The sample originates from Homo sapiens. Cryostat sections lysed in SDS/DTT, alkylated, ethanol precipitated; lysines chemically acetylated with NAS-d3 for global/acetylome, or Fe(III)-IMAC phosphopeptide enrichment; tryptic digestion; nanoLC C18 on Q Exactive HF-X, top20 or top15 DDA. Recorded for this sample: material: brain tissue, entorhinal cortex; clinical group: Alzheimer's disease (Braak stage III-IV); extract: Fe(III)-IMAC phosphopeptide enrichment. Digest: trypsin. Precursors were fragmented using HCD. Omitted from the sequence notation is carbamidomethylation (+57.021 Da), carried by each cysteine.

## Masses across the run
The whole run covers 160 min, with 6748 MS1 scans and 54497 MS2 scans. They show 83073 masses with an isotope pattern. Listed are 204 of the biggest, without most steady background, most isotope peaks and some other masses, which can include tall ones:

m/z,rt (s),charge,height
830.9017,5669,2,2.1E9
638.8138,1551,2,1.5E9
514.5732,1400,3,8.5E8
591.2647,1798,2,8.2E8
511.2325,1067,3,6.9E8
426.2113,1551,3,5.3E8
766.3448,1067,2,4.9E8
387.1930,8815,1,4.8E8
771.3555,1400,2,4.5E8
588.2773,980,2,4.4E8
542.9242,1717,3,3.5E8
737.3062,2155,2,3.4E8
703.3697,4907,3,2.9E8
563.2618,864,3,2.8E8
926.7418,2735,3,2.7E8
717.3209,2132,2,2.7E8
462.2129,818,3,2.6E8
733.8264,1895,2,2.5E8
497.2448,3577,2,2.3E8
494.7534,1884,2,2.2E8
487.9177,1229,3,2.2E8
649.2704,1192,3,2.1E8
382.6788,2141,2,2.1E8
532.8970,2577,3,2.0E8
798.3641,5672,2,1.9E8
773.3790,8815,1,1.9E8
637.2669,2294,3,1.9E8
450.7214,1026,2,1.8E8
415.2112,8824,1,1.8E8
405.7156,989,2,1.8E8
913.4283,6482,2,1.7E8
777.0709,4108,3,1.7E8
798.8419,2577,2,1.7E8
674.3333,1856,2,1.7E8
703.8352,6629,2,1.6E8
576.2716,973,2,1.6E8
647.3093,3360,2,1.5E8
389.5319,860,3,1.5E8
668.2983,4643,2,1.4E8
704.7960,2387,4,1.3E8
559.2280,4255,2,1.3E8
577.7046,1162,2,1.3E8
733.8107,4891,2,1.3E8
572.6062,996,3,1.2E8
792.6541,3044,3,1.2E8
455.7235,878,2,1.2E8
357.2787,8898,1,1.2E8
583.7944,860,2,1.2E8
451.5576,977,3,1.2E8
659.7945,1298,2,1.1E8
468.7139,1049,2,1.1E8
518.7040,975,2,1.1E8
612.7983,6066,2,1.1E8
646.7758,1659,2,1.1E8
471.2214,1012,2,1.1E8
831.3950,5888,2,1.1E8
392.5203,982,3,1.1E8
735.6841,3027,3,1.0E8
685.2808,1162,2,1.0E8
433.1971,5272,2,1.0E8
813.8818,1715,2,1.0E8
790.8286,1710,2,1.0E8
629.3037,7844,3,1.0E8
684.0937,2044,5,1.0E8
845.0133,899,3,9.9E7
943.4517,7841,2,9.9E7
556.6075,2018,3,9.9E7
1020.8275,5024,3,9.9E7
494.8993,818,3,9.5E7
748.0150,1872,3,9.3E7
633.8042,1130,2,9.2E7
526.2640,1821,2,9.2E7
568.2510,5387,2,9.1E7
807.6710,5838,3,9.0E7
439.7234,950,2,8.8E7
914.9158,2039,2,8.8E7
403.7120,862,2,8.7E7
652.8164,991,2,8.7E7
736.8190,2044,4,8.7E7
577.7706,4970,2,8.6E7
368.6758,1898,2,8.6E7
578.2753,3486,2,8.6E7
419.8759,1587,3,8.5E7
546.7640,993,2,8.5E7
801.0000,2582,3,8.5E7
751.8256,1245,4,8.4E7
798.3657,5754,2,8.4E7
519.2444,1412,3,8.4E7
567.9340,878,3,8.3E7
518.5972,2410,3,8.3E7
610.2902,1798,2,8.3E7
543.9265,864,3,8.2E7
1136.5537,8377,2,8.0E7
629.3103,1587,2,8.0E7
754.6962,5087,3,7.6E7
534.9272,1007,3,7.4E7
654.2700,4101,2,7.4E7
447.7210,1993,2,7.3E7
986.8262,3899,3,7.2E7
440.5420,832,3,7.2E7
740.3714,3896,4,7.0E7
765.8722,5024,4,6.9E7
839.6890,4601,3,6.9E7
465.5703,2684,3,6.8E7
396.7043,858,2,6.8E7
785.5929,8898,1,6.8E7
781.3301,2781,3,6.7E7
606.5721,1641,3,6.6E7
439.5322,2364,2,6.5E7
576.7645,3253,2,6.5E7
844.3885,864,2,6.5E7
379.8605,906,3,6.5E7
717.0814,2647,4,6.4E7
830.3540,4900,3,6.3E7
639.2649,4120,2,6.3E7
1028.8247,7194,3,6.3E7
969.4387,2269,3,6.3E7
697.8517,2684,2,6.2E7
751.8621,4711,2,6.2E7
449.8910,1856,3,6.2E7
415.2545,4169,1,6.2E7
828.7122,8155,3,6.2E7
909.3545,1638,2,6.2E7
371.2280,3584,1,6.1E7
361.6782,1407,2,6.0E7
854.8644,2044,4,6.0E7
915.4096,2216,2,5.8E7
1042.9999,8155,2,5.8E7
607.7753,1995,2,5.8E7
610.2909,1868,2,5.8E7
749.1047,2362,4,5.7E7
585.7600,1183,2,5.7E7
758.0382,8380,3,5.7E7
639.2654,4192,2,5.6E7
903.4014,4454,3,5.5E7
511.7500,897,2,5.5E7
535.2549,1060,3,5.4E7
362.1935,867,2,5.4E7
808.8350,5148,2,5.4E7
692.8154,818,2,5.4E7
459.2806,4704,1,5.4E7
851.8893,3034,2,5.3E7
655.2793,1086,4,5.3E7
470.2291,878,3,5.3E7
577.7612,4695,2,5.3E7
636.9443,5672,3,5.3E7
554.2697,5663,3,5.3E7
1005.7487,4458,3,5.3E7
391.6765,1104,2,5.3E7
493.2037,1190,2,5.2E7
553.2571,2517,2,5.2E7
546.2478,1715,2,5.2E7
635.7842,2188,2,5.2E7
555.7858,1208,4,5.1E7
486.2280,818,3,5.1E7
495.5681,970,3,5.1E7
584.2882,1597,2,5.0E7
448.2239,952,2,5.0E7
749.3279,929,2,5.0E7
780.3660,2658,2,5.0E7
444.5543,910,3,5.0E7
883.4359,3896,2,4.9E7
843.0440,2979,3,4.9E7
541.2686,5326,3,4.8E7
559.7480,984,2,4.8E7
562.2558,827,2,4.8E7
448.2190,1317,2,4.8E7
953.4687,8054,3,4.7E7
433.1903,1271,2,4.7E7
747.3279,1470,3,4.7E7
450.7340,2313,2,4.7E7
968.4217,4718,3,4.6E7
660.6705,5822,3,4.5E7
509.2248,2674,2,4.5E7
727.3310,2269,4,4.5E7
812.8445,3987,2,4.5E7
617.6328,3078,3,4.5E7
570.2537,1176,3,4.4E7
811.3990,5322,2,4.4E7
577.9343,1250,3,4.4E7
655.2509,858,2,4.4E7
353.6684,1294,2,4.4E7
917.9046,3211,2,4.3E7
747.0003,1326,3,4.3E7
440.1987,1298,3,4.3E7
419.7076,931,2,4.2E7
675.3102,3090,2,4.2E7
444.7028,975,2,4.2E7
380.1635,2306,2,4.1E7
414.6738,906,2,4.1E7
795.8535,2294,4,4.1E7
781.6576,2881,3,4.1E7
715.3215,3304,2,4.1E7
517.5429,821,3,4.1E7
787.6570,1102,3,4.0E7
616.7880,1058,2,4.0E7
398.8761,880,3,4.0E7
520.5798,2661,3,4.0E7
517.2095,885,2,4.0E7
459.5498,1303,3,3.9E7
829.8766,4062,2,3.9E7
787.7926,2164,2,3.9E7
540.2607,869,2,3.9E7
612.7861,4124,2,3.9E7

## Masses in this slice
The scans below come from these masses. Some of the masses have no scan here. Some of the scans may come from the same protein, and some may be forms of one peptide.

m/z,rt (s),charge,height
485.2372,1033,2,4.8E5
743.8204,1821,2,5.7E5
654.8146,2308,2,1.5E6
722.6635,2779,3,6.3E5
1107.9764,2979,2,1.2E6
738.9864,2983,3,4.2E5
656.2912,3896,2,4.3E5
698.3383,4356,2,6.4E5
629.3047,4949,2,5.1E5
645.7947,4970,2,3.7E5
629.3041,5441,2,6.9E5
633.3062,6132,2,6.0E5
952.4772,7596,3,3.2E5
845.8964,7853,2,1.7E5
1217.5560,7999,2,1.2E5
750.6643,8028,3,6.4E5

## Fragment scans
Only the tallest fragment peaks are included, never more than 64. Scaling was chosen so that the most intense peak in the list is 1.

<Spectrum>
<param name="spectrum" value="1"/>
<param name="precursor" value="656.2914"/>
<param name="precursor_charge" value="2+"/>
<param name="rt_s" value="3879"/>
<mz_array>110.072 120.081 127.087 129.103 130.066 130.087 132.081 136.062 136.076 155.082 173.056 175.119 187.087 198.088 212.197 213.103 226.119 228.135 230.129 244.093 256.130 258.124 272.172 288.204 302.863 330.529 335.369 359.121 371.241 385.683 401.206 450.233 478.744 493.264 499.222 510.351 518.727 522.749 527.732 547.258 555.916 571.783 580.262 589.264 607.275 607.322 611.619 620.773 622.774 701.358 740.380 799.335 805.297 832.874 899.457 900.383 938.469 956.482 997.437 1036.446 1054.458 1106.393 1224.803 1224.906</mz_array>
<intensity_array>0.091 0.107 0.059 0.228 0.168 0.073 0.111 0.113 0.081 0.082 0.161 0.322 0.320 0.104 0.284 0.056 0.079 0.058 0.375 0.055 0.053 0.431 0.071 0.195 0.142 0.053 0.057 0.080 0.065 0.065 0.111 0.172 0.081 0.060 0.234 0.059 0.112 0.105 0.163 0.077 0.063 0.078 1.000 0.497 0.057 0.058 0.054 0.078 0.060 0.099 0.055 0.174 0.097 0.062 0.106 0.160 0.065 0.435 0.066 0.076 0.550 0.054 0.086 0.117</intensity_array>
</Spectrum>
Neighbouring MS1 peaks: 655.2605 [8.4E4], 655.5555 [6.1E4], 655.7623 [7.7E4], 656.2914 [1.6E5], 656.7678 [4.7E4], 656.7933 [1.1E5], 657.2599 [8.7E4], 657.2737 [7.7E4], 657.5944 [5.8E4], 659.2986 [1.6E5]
Interpretation: AWGPTSQDT[+79.9663]IR
Certainty: 90%
Close rivals: AWGPTS[+79.9663]QDTIR (10%)
From: UBX domain-containing protein 6 (UBXN6, Q9BZV1)
Fragment assignments under the best match:
m/z 127.087: internal-GP-28
m/z 155.082: internal-GP
m/z 175.119: y1
m/z 230.129: a2
m/z 244.093: internal-QD
m/z 256.130: internal-GPT
m/z 258.124: b2
m/z 288.204: y2
m/z 371.241: y3-98
m/z 450.233: y8-98^2
m/z 478.744: y9-98^2
m/z 499.222: y8^2
m/z 518.727: y9-18^2
m/z 527.732: y9^2
m/z 571.783: y10-98^2
m/z 620.773: y10^2
m/z 701.358: y6-98
m/z 799.335: y6
m/z 899.457: y8-98
m/z 900.383: y7
m/z 956.482: y9-98
m/z 997.437: y8
m/z 1036.446: y9-18
m/z 1054.458: y9

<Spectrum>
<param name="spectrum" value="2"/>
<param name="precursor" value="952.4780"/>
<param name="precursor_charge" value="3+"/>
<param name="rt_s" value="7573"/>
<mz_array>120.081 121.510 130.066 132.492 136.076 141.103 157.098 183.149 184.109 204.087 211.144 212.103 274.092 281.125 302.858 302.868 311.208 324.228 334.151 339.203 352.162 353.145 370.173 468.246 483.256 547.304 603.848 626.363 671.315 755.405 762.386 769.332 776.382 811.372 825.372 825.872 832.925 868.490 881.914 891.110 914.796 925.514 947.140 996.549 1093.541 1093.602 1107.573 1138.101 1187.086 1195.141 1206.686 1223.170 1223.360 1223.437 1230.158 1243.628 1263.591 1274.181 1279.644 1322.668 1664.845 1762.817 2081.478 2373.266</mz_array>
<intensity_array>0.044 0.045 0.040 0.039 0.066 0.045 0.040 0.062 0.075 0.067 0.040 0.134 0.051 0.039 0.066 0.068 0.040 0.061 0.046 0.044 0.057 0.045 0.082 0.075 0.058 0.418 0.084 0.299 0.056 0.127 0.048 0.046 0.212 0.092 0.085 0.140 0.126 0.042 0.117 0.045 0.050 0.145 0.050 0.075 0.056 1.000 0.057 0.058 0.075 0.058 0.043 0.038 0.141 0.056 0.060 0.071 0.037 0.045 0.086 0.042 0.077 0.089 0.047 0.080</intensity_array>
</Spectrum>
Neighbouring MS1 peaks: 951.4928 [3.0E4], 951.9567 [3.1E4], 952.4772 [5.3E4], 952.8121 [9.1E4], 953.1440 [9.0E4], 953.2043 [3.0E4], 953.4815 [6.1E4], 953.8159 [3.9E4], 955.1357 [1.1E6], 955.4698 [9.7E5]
Interpretation: NPSALCSGSRLS[+79.9663]EPLLPAGLEPGSPLR
Certainty: 55%
Close rivals: NPSALCS[+79.9663]GSRLSEPLLPAGLEPGSPLR (20%); NPSALCSGS[+79.9663]RLSEPLLPAGLEPGSPLR (15%)
From: Isoform 3 of Protein tweety homolog 1 (TTYH1, Q9H313-3)
Fragment assignments under the best match:
m/z 183.149: internal-PL-28
m/z 184.109: a2
m/z 211.144: internal-PL
m/z 212.103: b2
m/z 281.125: b3-18
m/z 324.228: internal-PLL
m/z 339.203: internal-LPAG
m/z 352.162: b4-18
m/z 353.145: b4-17
m/z 370.173: b4
m/z 468.246: internal-PAGLE
m/z 483.256: b5
m/z 547.304: y11^2
m/z 603.848: y12^2
m/z 626.363: y6
m/z 671.315: b13-98^2
m/z 755.405: y7
m/z 769.332: b8-18
m/z 776.382: b15-98^2
m/z 825.372: b15^2
m/z 825.872: b15^2 iso1
m/z 832.925: b16-98^2
m/z 868.490: y8
m/z 881.914: b16^2
m/z 925.514: y9
m/z 996.549: y10
m/z 1093.602: y11
m/z 1138.101: y22-98^2
m/z 1187.086: y22^2
m/z 1206.686: y12
m/z 1230.158: y24-98^2
m/z 1243.628: y23^2
m/z 1322.668: y25^2
m/z 1664.845: b16-98
m/z 1762.817: b16

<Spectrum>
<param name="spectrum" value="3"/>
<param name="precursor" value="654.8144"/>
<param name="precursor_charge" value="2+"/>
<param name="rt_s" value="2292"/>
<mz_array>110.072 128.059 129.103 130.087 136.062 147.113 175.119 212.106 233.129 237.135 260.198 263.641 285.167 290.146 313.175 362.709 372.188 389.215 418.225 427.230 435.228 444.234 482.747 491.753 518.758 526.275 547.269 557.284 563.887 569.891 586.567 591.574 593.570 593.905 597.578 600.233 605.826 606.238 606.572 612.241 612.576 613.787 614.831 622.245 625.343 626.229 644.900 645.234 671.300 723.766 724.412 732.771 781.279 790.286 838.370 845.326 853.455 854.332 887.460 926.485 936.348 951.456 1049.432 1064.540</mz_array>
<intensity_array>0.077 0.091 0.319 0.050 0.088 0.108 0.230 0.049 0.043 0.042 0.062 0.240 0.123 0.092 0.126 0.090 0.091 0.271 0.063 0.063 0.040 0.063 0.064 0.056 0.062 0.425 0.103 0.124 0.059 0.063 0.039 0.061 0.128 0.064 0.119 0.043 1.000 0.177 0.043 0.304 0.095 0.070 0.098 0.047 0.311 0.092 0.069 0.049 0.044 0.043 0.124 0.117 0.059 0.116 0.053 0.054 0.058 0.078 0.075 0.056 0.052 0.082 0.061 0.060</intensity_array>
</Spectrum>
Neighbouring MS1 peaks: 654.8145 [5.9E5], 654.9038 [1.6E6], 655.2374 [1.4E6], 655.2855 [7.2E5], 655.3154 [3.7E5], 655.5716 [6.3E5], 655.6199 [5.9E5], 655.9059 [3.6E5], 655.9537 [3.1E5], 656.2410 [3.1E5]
Interpretation: RQPS[+79.9663]EEEIIK
Certainty: 80%
Close rivals: none
From: Astrocytic phosphoprotein PEA-15 (PEA15, Q15121), if the peptide is right
Fragment assignments:
m/z 129.103: y1-18
m/z 130.087: y1-17
m/z 147.113: y1
m/z 260.198: y2
m/z 285.167: b2
m/z 605.826: prec-98^2
m/z 790.286: b6-17
m/z 838.370: b7-98
m/z 926.485: y8-98
m/z 936.348: b7
m/z 951.456: b8-98
m/z 1049.432: b8
m/z 1064.540: b9-98

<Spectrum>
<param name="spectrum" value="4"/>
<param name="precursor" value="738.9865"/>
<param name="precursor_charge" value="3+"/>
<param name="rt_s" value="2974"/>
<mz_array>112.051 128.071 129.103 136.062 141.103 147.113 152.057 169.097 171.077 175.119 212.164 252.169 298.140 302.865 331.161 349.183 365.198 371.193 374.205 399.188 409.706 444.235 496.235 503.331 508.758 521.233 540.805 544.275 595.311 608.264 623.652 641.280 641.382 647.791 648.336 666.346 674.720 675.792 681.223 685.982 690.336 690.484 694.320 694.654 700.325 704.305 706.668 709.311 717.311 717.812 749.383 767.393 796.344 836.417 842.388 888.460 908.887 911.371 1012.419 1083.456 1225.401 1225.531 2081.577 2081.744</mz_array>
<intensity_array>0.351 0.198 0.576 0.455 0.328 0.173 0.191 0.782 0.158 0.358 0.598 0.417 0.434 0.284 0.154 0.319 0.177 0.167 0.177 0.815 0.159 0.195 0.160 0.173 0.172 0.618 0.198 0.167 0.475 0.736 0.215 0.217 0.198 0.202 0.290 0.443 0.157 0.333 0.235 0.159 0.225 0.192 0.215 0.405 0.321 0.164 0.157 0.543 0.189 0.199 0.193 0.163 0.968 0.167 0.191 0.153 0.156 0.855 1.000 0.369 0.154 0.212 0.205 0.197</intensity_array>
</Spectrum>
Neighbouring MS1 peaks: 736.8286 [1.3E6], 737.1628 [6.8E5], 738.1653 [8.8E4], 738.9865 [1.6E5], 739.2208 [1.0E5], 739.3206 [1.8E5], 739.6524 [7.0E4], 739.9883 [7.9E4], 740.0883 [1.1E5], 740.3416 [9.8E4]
Interpretation: PAETPVATS[+79.9663]PTATDSTSGDSSR
Certainty: 99%
Close rivals: none
From: UV excision repair protein RAD23 homolog B (RAD23B, P54727)
Fragment assignments:
m/z 141.103: a2
m/z 169.097: b2
m/z 175.119: y1
m/z 298.140: b3
m/z 349.183: y3
m/z 371.193: a4
m/z 399.188: b4
m/z 521.233: y5
m/z 595.311: b6
m/z 608.264: y6
m/z 641.280: y13^2
m/z 648.336: b7-18
m/z 666.346: b7
m/z 675.792: y14-98^2
m/z 709.311: y7
m/z 749.383: b8-18
m/z 767.393: b8
m/z 796.344: y8
m/z 836.417: b9-98
m/z 908.887: y18^2
m/z 911.371: y9
m/z 1012.419: y10
m/z 1083.456: y11

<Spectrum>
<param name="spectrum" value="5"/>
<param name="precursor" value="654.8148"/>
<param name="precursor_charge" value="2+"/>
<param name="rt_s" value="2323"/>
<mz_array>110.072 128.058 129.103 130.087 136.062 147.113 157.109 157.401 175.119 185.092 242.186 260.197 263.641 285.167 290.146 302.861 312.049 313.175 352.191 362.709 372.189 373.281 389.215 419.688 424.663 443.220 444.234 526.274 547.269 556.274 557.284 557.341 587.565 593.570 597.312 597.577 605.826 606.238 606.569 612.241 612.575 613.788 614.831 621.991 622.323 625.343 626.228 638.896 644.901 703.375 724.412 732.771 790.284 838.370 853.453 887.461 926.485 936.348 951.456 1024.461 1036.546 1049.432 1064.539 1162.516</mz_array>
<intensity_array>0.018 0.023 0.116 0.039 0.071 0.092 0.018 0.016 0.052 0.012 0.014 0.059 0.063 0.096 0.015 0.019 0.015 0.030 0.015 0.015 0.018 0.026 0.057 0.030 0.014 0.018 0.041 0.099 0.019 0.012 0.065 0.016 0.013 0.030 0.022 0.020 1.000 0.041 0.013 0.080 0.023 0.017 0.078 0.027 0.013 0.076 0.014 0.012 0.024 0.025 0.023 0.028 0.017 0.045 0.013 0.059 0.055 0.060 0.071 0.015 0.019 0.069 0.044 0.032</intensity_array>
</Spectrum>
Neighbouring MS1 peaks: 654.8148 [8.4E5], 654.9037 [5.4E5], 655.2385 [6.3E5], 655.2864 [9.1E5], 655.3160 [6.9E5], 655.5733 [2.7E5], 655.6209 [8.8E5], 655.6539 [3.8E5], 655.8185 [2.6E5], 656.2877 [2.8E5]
Interpretation: RQPS[+79.9663]EEEIIK
Certainty: 70%
Close rivals: none
From: Astrocytic phosphoprotein PEA-15 (PEA15, Q15121), if the peptide is right
Fragment assignments:
m/z 129.103: y1-18
m/z 130.087: y1-17
m/z 147.113: y1
m/z 242.186: y2-18
m/z 260.197: y2
m/z 285.167: b2
m/z 373.281: y3
m/z 419.688: b7-98^2
m/z 605.826: prec-98^2
m/z 790.284: b6-17
m/z 838.370: b7-98
m/z 926.485: y8-98
m/z 936.348: b7
m/z 951.456: b8-98
m/z 1024.461: y8
m/z 1049.432: b8
m/z 1064.539: b9-98
m/z 1162.516: b9

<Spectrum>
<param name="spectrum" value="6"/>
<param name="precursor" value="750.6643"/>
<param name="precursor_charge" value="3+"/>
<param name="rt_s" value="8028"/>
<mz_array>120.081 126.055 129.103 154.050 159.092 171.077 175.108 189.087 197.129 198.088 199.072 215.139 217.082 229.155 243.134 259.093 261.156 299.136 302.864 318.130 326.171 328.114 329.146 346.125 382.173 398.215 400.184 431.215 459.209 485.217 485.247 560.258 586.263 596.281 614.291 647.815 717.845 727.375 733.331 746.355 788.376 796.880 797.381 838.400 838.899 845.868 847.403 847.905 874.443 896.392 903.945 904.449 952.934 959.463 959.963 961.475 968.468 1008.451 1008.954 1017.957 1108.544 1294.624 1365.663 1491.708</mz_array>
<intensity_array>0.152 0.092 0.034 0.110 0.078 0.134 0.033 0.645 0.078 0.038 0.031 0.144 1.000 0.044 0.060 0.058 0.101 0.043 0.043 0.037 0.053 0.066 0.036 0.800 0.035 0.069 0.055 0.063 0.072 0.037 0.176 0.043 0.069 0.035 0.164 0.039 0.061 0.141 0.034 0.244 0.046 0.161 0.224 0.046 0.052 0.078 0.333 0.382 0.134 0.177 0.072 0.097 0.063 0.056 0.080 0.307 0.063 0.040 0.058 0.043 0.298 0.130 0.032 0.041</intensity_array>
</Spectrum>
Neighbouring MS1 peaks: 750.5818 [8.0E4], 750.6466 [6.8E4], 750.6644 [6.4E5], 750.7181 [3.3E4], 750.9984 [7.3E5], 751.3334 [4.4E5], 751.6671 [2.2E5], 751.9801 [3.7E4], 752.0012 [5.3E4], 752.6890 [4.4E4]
Interpretation: SEEITTGS[+79.9663]AWFSFLESHNK
Certainty: 99%
Close rivals: none
From: Astrocytic phosphoprotein PEA-15 (PEA15, Q15121)
Fragment assignments:
m/z 120.081: imm. F
m/z 129.103: y1-18
m/z 159.092: imm. W
m/z 189.087: a2
m/z 197.129: internal-IT-18
m/z 199.072: b2-18
m/z 215.139: internal-IT
m/z 217.082: b2
m/z 243.134: internal-EI
m/z 259.093: internal-EE
m/z 261.156: y2
m/z 299.136: y5-17^2
m/z 318.130: a3
m/z 328.114: b3-18
m/z 346.125: b3
m/z 398.215: y3
m/z 431.215: a4
m/z 459.209: b4
m/z 485.247: y4
m/z 560.258: b5
m/z 596.281: y5-18
m/z 614.291: y5
m/z 647.815: y10^2
m/z 717.845: y12-98^2
m/z 727.375: y6
m/z 746.355: y13-98^2
m/z 796.880: y14-98^2
m/z 797.381: y14-98^2 iso1
m/z 845.868: y14^2
m/z 847.403: y15-98^2
m/z 847.905: y15-98^2 iso1
m/z 874.443: y7
m/z 896.392: y15^2
m/z 903.945: y16-98^2
m/z 904.449: y16-98^2 iso1
m/z 952.934: y16^2
m/z 961.475: y8
m/z 968.468: y17-98^2
m/z 1008.451: y17-18^2
m/z 1008.954: y17-18^2 iso1
m/z 1108.544: y9
m/z 1294.624: y10
m/z 1365.663: y11
m/z 1491.708: y13-98

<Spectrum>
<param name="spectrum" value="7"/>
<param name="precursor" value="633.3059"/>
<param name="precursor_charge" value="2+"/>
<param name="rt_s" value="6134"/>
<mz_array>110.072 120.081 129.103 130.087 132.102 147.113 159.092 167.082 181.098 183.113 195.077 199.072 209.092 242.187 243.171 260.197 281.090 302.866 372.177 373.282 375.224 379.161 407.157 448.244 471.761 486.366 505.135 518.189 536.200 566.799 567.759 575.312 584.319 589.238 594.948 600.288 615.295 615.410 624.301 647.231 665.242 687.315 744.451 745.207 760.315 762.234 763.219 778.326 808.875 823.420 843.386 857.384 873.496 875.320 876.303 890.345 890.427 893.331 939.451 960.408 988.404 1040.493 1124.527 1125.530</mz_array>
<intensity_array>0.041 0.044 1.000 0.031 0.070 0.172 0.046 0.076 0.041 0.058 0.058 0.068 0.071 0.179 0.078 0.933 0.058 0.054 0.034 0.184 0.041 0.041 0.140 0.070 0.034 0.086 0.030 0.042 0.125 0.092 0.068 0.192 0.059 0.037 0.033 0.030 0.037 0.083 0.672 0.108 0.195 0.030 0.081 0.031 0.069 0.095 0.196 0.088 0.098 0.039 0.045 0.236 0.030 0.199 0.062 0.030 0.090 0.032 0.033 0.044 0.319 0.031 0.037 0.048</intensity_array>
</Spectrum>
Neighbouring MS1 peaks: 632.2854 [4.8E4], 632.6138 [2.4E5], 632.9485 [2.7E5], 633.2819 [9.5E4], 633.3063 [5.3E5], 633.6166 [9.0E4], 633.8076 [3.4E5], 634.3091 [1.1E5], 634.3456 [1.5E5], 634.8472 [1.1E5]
Interpretation: QPS[+79.9663]EEEIIKL
Certainty: 99%
Close rivals: none
From: Astrocytic phosphoprotein PEA-15 (PEA15, Q15121)
Fragment assignments:
m/z 132.102: y1
m/z 209.092: b2-17
m/z 242.187: y2-18
m/z 243.171: y2-17
m/z 260.197: y2
m/z 372.177: internal-EEI
m/z 373.282: y3
m/z 471.761: y8-98^2
m/z 486.366: y4
m/z 505.135: b4-17
m/z 567.759: b9^2
m/z 584.319: prec-98^2
m/z 615.410: y5
m/z 624.301: prec-18^2
m/z 744.451: y6
m/z 762.234: b6-18
m/z 763.219: b6-17
m/z 873.496: y7
m/z 875.320: b7-18
m/z 876.303: b7-17
m/z 893.331: b7
m/z 988.404: b8-18
m/z 1040.493: y8

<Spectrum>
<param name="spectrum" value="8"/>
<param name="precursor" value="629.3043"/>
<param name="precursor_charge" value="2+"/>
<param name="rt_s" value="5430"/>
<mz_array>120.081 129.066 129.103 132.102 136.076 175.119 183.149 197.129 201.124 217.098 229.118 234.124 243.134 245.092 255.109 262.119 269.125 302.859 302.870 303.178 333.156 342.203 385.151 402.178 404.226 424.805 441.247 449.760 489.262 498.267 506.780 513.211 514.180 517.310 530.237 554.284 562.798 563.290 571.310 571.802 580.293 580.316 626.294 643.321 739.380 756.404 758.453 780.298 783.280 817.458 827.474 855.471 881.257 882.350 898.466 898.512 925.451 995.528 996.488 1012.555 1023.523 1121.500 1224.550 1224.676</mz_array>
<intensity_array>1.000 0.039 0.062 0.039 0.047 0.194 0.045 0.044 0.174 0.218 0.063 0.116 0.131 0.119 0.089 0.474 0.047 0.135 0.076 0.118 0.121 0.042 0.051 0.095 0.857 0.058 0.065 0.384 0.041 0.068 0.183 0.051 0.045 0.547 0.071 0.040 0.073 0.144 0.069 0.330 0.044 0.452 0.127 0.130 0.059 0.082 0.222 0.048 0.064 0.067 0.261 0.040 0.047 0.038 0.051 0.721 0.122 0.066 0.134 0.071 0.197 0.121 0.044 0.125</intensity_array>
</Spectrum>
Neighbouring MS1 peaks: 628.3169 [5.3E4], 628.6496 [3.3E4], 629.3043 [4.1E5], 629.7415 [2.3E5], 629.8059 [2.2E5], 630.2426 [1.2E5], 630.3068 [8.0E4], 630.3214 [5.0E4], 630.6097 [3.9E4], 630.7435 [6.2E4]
Interpretation: FNAS[+79.9663]QLITQR
Certainty: 99%
Close rivals: none
From: Prohibitin-2 (PHB2, Q99623)
Fragment assignments:
m/z 120.081: imm. F
m/z 175.119: y1
m/z 234.124: a2
m/z 245.092: b2-17
m/z 262.119: b2
m/z 303.178: y2
m/z 333.156: b3
m/z 402.178: b4-98
m/z 404.226: y3
m/z 449.760: y8-98^2
m/z 506.780: y9-98^2
m/z 517.310: y4
m/z 530.237: b5-98
m/z 580.316: prec-98^2
m/z 643.321: b6-98
m/z 756.404: b7-98
m/z 758.453: y6
m/z 827.474: y7-98
m/z 898.512: y8-98
m/z 925.451: y7
m/z 996.488: y8
m/z 1012.555: y9-98

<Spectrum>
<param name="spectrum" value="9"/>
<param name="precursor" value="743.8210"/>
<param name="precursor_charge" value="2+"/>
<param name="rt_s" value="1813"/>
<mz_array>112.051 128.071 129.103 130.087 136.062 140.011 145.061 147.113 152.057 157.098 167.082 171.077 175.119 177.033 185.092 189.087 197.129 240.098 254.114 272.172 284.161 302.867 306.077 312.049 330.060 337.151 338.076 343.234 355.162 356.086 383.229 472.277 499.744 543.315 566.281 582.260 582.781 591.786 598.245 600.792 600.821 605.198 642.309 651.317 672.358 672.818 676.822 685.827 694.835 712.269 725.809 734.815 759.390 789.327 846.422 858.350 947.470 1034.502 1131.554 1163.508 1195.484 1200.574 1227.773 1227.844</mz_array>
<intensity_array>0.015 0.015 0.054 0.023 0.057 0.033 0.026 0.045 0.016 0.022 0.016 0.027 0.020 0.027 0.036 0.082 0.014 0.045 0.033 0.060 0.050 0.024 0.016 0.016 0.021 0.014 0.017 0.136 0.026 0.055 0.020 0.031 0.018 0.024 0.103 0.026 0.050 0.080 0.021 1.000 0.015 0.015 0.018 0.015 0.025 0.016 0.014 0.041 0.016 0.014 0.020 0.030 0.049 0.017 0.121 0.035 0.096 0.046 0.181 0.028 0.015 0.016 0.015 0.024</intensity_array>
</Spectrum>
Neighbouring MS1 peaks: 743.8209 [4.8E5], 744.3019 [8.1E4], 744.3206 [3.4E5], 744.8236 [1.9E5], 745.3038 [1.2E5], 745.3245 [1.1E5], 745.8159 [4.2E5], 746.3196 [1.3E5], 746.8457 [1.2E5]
Interpretation: STS[+79.9663]PSTSSEAEPVK
Certainty: 99%
Close rivals: none
From: Isoform 2 of Serine/threonine-protein kinase MRCK alpha (CDC42BPA, Q5VT25-2)
Fragment assignments:
m/z 129.103: y1-18
m/z 130.087: y1-17
m/z 147.113: y1
m/z 157.098: internal-PS-28
m/z 167.082: internal-PS-18
m/z 171.077: b2-18
m/z 185.092: internal-PS
m/z 189.087: b2
m/z 197.129: internal-PV
m/z 338.076: b3-18
m/z 343.234: y3
m/z 355.162: b4-98
m/z 356.086: b3
m/z 472.277: y4
m/z 543.315: y5
m/z 566.281: y11^2
m/z 600.792: y12-98^2
m/z 651.317: y13-98^2
m/z 672.358: y6
m/z 694.835: prec-98^2
m/z 734.815: prec-18^2
m/z 759.390: y7
m/z 846.422: y8
m/z 947.470: y9
m/z 1034.502: y10
m/z 1131.554: y11
m/z 1200.574: y12-98

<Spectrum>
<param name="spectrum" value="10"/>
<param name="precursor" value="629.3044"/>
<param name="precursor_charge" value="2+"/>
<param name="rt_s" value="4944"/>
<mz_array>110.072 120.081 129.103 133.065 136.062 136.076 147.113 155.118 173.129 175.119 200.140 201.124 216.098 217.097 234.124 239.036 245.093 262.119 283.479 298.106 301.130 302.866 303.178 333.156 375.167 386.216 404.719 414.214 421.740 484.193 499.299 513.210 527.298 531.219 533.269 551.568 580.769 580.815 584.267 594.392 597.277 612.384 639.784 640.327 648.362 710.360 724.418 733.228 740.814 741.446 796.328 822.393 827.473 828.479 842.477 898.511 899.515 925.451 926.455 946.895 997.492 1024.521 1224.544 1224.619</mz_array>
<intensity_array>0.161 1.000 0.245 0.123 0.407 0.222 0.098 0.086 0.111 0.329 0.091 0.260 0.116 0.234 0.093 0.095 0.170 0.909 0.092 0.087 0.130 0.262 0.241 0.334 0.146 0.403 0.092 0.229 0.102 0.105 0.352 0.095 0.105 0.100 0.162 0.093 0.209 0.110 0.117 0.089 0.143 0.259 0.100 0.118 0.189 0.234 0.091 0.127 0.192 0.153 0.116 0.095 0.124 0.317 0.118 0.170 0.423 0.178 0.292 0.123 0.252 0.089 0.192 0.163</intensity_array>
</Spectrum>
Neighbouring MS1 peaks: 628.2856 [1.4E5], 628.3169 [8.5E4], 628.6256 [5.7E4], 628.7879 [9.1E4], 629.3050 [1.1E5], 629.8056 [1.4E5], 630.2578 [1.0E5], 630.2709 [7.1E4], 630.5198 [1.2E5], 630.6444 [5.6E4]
Same precursor as scan 8, but 8 min earlier. A modification may sit on another residue here, which would move the fragments between the two sites. Shared peaks include scan 8's b2, b3, y1, y2 and y7.
Interpretation: FNASQLIT[+79.9663]QR
Certainty: 99%
Close rivals: none
From: Prohibitin-2 (PHB2, Q99623)
Fragment assignments:
m/z 120.081: imm. F
m/z 175.119: y1
m/z 216.098: internal-SQ
m/z 234.124: a2
m/z 245.093: b2-17
m/z 262.119: b2
m/z 303.178: y2
m/z 333.156: b3
m/z 386.216: y3-98
m/z 484.193: y3
m/z 499.299: y4-98
m/z 531.219: b5-17
m/z 597.277: y4
m/z 612.384: y5-98
m/z 710.360: y5
m/z 827.473: y7-98
m/z 898.511: y8-98
m/z 925.451: y7

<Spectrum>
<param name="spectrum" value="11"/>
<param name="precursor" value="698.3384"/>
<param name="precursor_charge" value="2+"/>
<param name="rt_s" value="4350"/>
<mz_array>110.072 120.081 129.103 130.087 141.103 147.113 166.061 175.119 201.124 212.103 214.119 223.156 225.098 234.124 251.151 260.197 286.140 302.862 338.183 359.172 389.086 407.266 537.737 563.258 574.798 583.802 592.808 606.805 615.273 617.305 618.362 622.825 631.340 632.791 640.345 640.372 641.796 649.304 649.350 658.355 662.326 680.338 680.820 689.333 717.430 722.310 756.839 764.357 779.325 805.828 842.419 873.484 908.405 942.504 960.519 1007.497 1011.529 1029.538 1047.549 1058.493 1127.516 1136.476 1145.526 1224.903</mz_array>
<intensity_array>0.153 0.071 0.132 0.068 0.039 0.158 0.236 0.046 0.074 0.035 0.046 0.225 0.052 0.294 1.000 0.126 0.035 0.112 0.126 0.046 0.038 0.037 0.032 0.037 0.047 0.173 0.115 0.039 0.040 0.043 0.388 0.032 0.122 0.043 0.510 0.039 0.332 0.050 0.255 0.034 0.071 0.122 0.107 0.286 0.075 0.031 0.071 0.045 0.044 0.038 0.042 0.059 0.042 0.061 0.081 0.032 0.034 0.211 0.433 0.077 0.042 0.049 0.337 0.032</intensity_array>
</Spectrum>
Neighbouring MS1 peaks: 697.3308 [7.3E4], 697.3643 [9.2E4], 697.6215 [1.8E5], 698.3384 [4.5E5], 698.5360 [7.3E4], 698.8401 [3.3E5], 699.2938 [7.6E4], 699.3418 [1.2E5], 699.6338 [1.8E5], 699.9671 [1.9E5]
Interpretation: LHSSSS[+79.9663]VPNFLK
Certainty: 50%
Close rivals: LHSSS[+79.9663]SVPNFLK (35%); LHSS[+79.9663]SSVPNFLK (10%)
From: Isoform 2 of TBC1 domain family member 1 (TBC1D1, Q86TI0-2)
Fragment assignments under the best match:
m/z 110.072: imm. H
m/z 120.081: imm. F
m/z 129.103: y1-18
m/z 130.087: y1-17
m/z 147.113: y1
m/z 212.103: internal-PN
m/z 223.156: a2
m/z 225.098: internal-HS
m/z 251.151: b2
m/z 260.197: y2
m/z 338.183: b3
m/z 359.172: internal-PNF
m/z 407.266: y3
m/z 592.808: y11-98^2
m/z 618.362: y5
m/z 632.791: y11-18^2
m/z 641.796: y11^2
m/z 649.350: prec-98^2
m/z 680.338: b7-98
m/z 689.333: prec-18^2
m/z 717.430: y6
m/z 873.484: y8-98
m/z 960.519: y9-98
m/z 1047.549: y10-98
m/z 1058.493: y9
m/z 1127.516: y10-18
m/z 1136.476: b10
m/z 1145.526: y10

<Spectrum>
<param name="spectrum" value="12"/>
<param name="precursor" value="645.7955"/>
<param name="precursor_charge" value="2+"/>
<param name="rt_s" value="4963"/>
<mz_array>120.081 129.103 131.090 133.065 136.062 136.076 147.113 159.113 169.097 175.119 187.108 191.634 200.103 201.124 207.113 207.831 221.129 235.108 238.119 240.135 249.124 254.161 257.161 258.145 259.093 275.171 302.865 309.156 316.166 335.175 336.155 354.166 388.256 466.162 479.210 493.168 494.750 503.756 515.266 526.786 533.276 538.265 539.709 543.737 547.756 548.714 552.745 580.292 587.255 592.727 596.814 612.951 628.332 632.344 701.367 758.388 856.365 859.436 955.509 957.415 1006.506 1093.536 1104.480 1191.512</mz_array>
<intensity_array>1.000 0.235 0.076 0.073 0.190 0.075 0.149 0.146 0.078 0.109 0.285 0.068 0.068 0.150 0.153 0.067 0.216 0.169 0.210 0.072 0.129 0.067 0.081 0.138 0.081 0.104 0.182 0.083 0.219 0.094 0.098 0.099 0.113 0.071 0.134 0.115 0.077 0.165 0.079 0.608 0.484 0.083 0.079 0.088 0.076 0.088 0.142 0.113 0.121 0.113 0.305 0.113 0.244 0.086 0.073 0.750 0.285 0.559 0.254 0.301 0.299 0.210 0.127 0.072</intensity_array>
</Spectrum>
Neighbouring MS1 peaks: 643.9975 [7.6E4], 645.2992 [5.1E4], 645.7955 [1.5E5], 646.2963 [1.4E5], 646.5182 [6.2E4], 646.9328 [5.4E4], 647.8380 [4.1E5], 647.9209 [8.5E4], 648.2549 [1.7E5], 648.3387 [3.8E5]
Interpretation: VSFTGS[+79.9663]VPTGMK
Certainty: 99%
Close rivals: none
From: 4-trimethylaminobutyraldehyde dehydrogenase (ALDH9A1, P49189)
Fragment assignments:
m/z 120.081: imm. F
m/z 129.103: y1-18
m/z 147.113: y1
m/z 159.113: a2
m/z 169.097: b2-18
m/z 187.108: b2
m/z 207.113: internal-SF-28
m/z 221.129: internal-FT-28
m/z 235.108: internal-SF
m/z 249.124: internal-FT
m/z 316.166: b3-18
m/z 335.175: y3
m/z 336.155: internal-SFT
m/z 479.210: y9^2
m/z 503.756: y10-98^2
m/z 515.266: y5-18
m/z 533.276: y5
m/z 543.737: y10-18^2
m/z 552.745: y10^2
m/z 587.255: y11-18^2
m/z 632.344: y6
m/z 701.367: y7-98
m/z 758.388: y8-98
m/z 856.365: y8
m/z 859.436: y9-98
m/z 957.415: y9
m/z 1006.506: y10-98
m/z 1093.536: y11-98
m/z 1104.480: y10
m/z 1191.512: y11

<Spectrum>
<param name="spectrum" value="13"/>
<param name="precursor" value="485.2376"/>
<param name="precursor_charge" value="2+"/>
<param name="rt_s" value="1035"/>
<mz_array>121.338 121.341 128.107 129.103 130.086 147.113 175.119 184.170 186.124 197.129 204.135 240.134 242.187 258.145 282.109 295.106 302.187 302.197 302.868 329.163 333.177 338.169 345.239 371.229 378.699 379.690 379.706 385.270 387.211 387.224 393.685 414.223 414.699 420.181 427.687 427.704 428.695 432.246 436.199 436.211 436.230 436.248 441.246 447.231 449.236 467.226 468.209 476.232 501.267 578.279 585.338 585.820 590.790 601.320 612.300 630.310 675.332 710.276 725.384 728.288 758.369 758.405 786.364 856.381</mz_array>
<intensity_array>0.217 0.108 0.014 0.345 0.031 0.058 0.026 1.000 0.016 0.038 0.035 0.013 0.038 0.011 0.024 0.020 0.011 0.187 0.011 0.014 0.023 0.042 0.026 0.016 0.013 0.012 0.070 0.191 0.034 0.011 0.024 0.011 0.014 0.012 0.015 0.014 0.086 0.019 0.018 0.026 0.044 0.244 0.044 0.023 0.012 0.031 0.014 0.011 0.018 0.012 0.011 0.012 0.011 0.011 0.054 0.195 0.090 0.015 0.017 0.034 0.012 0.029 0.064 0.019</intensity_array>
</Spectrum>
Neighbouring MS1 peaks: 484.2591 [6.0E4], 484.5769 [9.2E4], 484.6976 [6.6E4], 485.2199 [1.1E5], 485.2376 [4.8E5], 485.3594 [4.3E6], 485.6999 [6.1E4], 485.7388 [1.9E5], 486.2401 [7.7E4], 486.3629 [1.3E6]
Interpretation: LKES[+79.9663]VGEK
Certainty: 99%
Close rivals: none
From: UBX domain-containing protein 6 (UBXN6, Q9BZV1)
Fragment assignments:
m/z 129.103: y1-18
m/z 130.086: y1-17
m/z 147.113: y1
m/z 242.187: b2
m/z 258.145: y2-18
m/z 333.177: y3
m/z 371.229: b3
m/z 379.706: y7-98^2
m/z 420.181: y7-17^2
m/z 428.695: y7^2
m/z 432.246: y4
m/z 436.248: prec-98^2
m/z 476.232: prec-18^2
m/z 501.267: y5-98
m/z 630.310: y6-98
m/z 710.276: y6-18
m/z 725.384: b7-98
m/z 728.288: y6
m/z 758.405: y7-98
m/z 856.381: y7

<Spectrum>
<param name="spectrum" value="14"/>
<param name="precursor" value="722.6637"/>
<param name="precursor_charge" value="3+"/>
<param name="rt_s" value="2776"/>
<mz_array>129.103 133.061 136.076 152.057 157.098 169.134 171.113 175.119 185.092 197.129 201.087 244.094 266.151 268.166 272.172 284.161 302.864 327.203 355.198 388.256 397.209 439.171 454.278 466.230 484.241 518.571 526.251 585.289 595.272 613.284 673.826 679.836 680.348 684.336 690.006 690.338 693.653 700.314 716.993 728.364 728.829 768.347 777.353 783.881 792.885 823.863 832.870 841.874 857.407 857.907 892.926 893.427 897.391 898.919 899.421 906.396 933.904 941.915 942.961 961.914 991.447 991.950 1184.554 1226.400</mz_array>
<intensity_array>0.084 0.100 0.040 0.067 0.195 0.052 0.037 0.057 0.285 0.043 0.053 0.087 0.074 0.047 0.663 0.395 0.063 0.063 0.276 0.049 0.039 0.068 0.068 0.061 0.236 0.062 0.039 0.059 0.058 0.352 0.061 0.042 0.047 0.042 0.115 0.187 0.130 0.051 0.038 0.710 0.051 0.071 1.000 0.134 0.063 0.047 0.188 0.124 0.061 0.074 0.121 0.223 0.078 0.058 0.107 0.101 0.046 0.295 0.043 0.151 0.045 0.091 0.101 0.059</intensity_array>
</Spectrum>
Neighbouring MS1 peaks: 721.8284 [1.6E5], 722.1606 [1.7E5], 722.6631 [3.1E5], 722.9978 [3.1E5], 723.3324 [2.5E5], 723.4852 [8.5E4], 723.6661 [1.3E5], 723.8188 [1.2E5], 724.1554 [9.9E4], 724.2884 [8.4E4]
Interpretation: SPVAEEPGGGGSSSSEAKLS[+79.9663]PR
Certainty: 99%
Close rivals: none
From: SH3 domain-binding protein 5-like (SH3BP5L, Q7L8J4)
Fragment assignments:
m/z 157.098: a2
m/z 169.134: internal-PV-28
m/z 171.113: internal-VA
m/z 175.119: y1
m/z 185.092: b2
m/z 197.129: internal-PV
m/z 201.087: internal-AE
m/z 266.151: b3-18
m/z 268.166: internal-PVA
m/z 272.172: y2
m/z 284.161: b3
m/z 327.203: a4
m/z 355.198: b4
m/z 397.209: internal-PVAE
m/z 439.171: y3
m/z 454.278: y4-98
m/z 466.230: b5-18
m/z 484.241: b5
m/z 526.251: internal-PVAEE
m/z 585.289: a6
m/z 595.272: b6-18
m/z 613.284: b6
m/z 679.836: y15-98^2
m/z 680.348: y5
m/z 690.006: prec-98^3
m/z 690.338: prec-98^3 iso1
m/z 693.653: y21^3
m/z 700.314: y14^2
m/z 716.993: prec-17^3
m/z 728.364: y16-98^2
m/z 728.829: y15^2
m/z 768.347: y16-18^2
m/z 777.353: y16^2
m/z 792.885: y17-98^2
m/z 832.870: y17-18^2
m/z 841.874: y17^2
m/z 857.407: y18-98^2
m/z 857.907: y18-98^2 iso1
m/z 892.926: y19-98^2
m/z 893.427: y19-98^2 iso1
m/z 897.391: y18-18^2
m/z 898.919: b20-98^2
m/z 899.421: b20-98^2 iso1
m/z 906.396: y18^2
m/z 941.915: y19^2
m/z 991.447: y20^2
m/z 991.950: y20^2 iso1

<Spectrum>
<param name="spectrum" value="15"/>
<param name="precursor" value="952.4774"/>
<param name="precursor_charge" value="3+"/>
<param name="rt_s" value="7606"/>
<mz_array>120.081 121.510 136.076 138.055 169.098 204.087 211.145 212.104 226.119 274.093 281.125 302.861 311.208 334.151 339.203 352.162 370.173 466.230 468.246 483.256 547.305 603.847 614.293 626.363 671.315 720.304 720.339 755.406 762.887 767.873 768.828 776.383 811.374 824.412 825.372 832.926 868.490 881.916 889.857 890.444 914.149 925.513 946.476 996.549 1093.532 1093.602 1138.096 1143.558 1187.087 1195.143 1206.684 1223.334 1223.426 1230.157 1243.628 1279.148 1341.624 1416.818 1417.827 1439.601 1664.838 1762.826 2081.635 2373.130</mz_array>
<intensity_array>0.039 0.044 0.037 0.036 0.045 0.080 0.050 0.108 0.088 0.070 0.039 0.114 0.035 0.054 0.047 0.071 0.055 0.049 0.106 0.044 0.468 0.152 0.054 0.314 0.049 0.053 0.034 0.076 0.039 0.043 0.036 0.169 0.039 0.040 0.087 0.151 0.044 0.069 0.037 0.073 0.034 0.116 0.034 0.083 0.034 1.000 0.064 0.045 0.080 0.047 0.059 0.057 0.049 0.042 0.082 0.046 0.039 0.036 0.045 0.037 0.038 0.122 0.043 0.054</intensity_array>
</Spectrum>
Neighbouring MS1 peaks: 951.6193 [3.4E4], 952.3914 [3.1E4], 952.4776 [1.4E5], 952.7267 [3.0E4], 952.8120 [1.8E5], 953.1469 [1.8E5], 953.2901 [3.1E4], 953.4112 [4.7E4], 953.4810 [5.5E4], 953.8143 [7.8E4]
Interpretation: NPSALCSGSRLS[+79.9663]EPLLPAGLEPGSPLR
Certainty: 80%
Close rivals: NPSALCSGS[+79.9663]RLSEPLLPAGLEPGSPLR (10%); NPSALCS[+79.9663]GSRLSEPLLPAGLEPGSPLR (5%)
From: Isoform 3 of Protein tweety homolog 1 (TTYH1, Q9H313-3)
Fragment assignments under the best match:
m/z 169.098: internal-PA
m/z 211.145: internal-PL
m/z 212.104: b2
m/z 226.119: internal-PAG
m/z 281.125: b3-18
m/z 339.203: internal-LPAG
m/z 352.162: b4-18
m/z 370.173: b4
m/z 466.230: b5-17
m/z 468.246: internal-PAGLE
m/z 483.256: b5
m/z 547.305: y11^2
m/z 603.847: y12^2
m/z 626.363: y6
m/z 671.315: b13-98^2
m/z 720.304: b13^2
m/z 755.406: y7
m/z 768.828: b14^2
m/z 776.383: b15-98^2
m/z 825.372: b15^2
m/z 832.926: b16-98^2
m/z 868.490: y8
m/z 881.916: b16^2
m/z 925.513: y9
m/z 946.476: prec-18^3
m/z 996.549: y10
m/z 1093.602: y11
m/z 1138.096: y22-98^2
m/z 1143.558: b11
m/z 1187.087: y22^2
m/z 1206.684: y12
m/z 1230.157: y24-98^2
m/z 1243.628: y23^2
m/z 1279.148: y24^2
m/z 1341.624: b13-98
m/z 1416.818: y14
m/z 1417.827: y14 iso1
m/z 1439.601: b13
m/z 1664.838: b16-98
m/z 1762.826: b16

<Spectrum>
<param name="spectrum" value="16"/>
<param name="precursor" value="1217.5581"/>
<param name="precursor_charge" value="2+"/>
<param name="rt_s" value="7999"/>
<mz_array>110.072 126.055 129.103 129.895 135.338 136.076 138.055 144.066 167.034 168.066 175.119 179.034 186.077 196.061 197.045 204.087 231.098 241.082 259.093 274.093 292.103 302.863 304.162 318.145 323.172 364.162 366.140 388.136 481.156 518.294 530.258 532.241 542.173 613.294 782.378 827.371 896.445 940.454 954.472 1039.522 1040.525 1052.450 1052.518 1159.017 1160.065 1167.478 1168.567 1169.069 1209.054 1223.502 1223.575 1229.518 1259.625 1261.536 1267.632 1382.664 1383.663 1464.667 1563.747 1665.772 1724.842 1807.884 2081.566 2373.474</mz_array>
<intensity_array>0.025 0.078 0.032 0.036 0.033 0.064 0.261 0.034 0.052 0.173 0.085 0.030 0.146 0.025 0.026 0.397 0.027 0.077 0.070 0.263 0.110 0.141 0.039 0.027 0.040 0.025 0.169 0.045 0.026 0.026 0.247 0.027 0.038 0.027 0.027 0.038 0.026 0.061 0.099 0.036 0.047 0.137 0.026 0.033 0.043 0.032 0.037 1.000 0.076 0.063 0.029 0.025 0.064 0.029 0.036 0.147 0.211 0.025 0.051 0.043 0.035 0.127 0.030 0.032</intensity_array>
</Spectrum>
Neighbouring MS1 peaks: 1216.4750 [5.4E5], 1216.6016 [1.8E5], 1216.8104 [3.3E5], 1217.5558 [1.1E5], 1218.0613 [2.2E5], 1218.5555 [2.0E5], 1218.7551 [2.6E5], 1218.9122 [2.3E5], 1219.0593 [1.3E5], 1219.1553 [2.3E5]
Interpretation: [-17.0265]-QYGTISHGIVEVDPMLT[+79.9663]PEER
Certainty: 99%
Close rivals: none
From: Amyloid beta precursor like protein 2 (APLP2, Q06481)
Fragment assignments:
m/z 110.072: imm. H
m/z 136.076: imm. Y
m/z 175.119: y1
m/z 304.162: y2
m/z 530.258: y4
m/z 613.294: y5-98
m/z 827.371: b8
m/z 940.454: b9
m/z 954.472: y8-98
m/z 1039.522: b10
m/z 1040.525: b10 iso1
m/z 1052.450: y8
m/z 1167.478: y9
m/z 1168.567: b11
m/z 1209.054: prec-17^2
m/z 1267.632: b12
m/z 1382.664: b13
m/z 1383.663: b13 iso1

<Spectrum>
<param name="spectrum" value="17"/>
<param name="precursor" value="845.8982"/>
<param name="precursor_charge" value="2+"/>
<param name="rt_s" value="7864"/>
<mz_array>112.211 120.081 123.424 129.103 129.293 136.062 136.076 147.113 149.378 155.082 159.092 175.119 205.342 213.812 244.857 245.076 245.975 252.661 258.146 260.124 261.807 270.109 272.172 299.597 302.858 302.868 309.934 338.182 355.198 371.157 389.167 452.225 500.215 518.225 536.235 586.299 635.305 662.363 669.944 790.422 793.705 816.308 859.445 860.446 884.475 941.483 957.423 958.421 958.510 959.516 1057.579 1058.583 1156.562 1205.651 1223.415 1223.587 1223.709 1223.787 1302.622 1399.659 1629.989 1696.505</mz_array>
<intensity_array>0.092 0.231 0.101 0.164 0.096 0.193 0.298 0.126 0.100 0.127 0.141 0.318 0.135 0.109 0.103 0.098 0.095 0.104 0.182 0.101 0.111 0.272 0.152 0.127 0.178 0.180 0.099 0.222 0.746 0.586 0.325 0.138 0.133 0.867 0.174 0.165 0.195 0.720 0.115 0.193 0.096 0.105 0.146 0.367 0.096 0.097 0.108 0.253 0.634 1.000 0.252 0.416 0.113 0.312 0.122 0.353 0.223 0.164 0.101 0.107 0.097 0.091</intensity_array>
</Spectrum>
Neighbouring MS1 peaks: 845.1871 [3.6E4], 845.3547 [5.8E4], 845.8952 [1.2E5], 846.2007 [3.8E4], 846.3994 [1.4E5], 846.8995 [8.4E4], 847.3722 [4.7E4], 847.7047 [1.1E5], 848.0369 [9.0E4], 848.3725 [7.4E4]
Interpretation: [+42.0106]-STGTFVVS[+79.9663]QPLNYR
Certainty: 99%
Close rivals: none
From: 4-trimethylaminobutyraldehyde dehydrogenase (ALDH9A1, P49189)
Fragment assignments:
m/z 120.081: imm. F
m/z 136.076: imm. Y
m/z 175.119: y1
m/z 260.124: a3
m/z 270.109: b3-18
m/z 338.182: y2
m/z 371.157: b4-18
m/z 389.167: b4
m/z 452.225: y3
m/z 518.225: b5-18
m/z 536.235: b5
m/z 635.305: b6
m/z 662.363: y5
m/z 790.422: y6
m/z 859.445: y7-98
m/z 957.423: y7
m/z 958.510: y8-98
m/z 1057.579: y9-98
m/z 1302.622: y10

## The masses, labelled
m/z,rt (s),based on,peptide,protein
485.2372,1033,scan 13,LKES[+79.9663]VGEK,UBXN6
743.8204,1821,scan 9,STS[+79.9663]PSTSSEAEPVK,CDC42BPA
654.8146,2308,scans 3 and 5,RQPS[+79.9663]EEEIIK (uncertain),"PEA15, if the peptide is right"
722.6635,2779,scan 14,SPVAEEPGGGGSSSSEAKLS[+79.9663]PR,SH3BP5L
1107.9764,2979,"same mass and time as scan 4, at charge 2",PAETPVATS[+79.9663]PTATDSTSGDSSR,RAD23B
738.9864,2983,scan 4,PAETPVATS[+79.9663]PTATDSTSGDSSR,RAD23B
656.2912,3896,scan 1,AWGPTSQDT[+79.9663]IR (site uncertain),UBXN6
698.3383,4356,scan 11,LHSSSS[+79.9663]VPNFLK (site uncertain),TBC1D1
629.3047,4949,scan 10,FNASQLIT[+79.9663]QR,PHB2
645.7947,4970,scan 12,VSFTGS[+79.9663]VPTGMK,ALDH9A1
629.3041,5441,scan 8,FNAS[+79.9663]QLITQR,PHB2
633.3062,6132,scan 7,QPS[+79.9663]EEEIIKL,PEA15
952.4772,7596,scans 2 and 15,NPSALCSGSRLS[+79.9663]EPLLPAGLEPGSPLR (site uncertain),TTYH1
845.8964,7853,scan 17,[+42.0106]-STGTFVVS[+79.9663]QPLNYR,ALDH9A1
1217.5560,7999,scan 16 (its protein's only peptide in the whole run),[-17.0265]-QYGTISHGIVEVDPMLT[+79.9663]PEER,APLP2 (rests on one peptide)
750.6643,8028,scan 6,SEEITTGS[+79.9663]AWFSFLESHNK,PEA15

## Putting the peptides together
- Scans 1 and 13: 2 peptides of UBX domain-containing protein 6 (UBXN6, Q9BZV1). These scans cover residues 23-30 and 70-80 of its 441 residues.
- Scans 6 and 7: 2 peptides of Astrocytic phosphoprotein PEA-15 (PEA15, Q15121). These scans cover residues 36-54 and 114-123 of its 130 residues. Scans 3 and 5 may belong here too.
- Scans 12 and 17: 2 peptides of 4-trimethylaminobutyraldehyde dehydrogenase (ALDH9A1, P49189). These scans cover residues 2-15 and 228-239 of its 494 residues.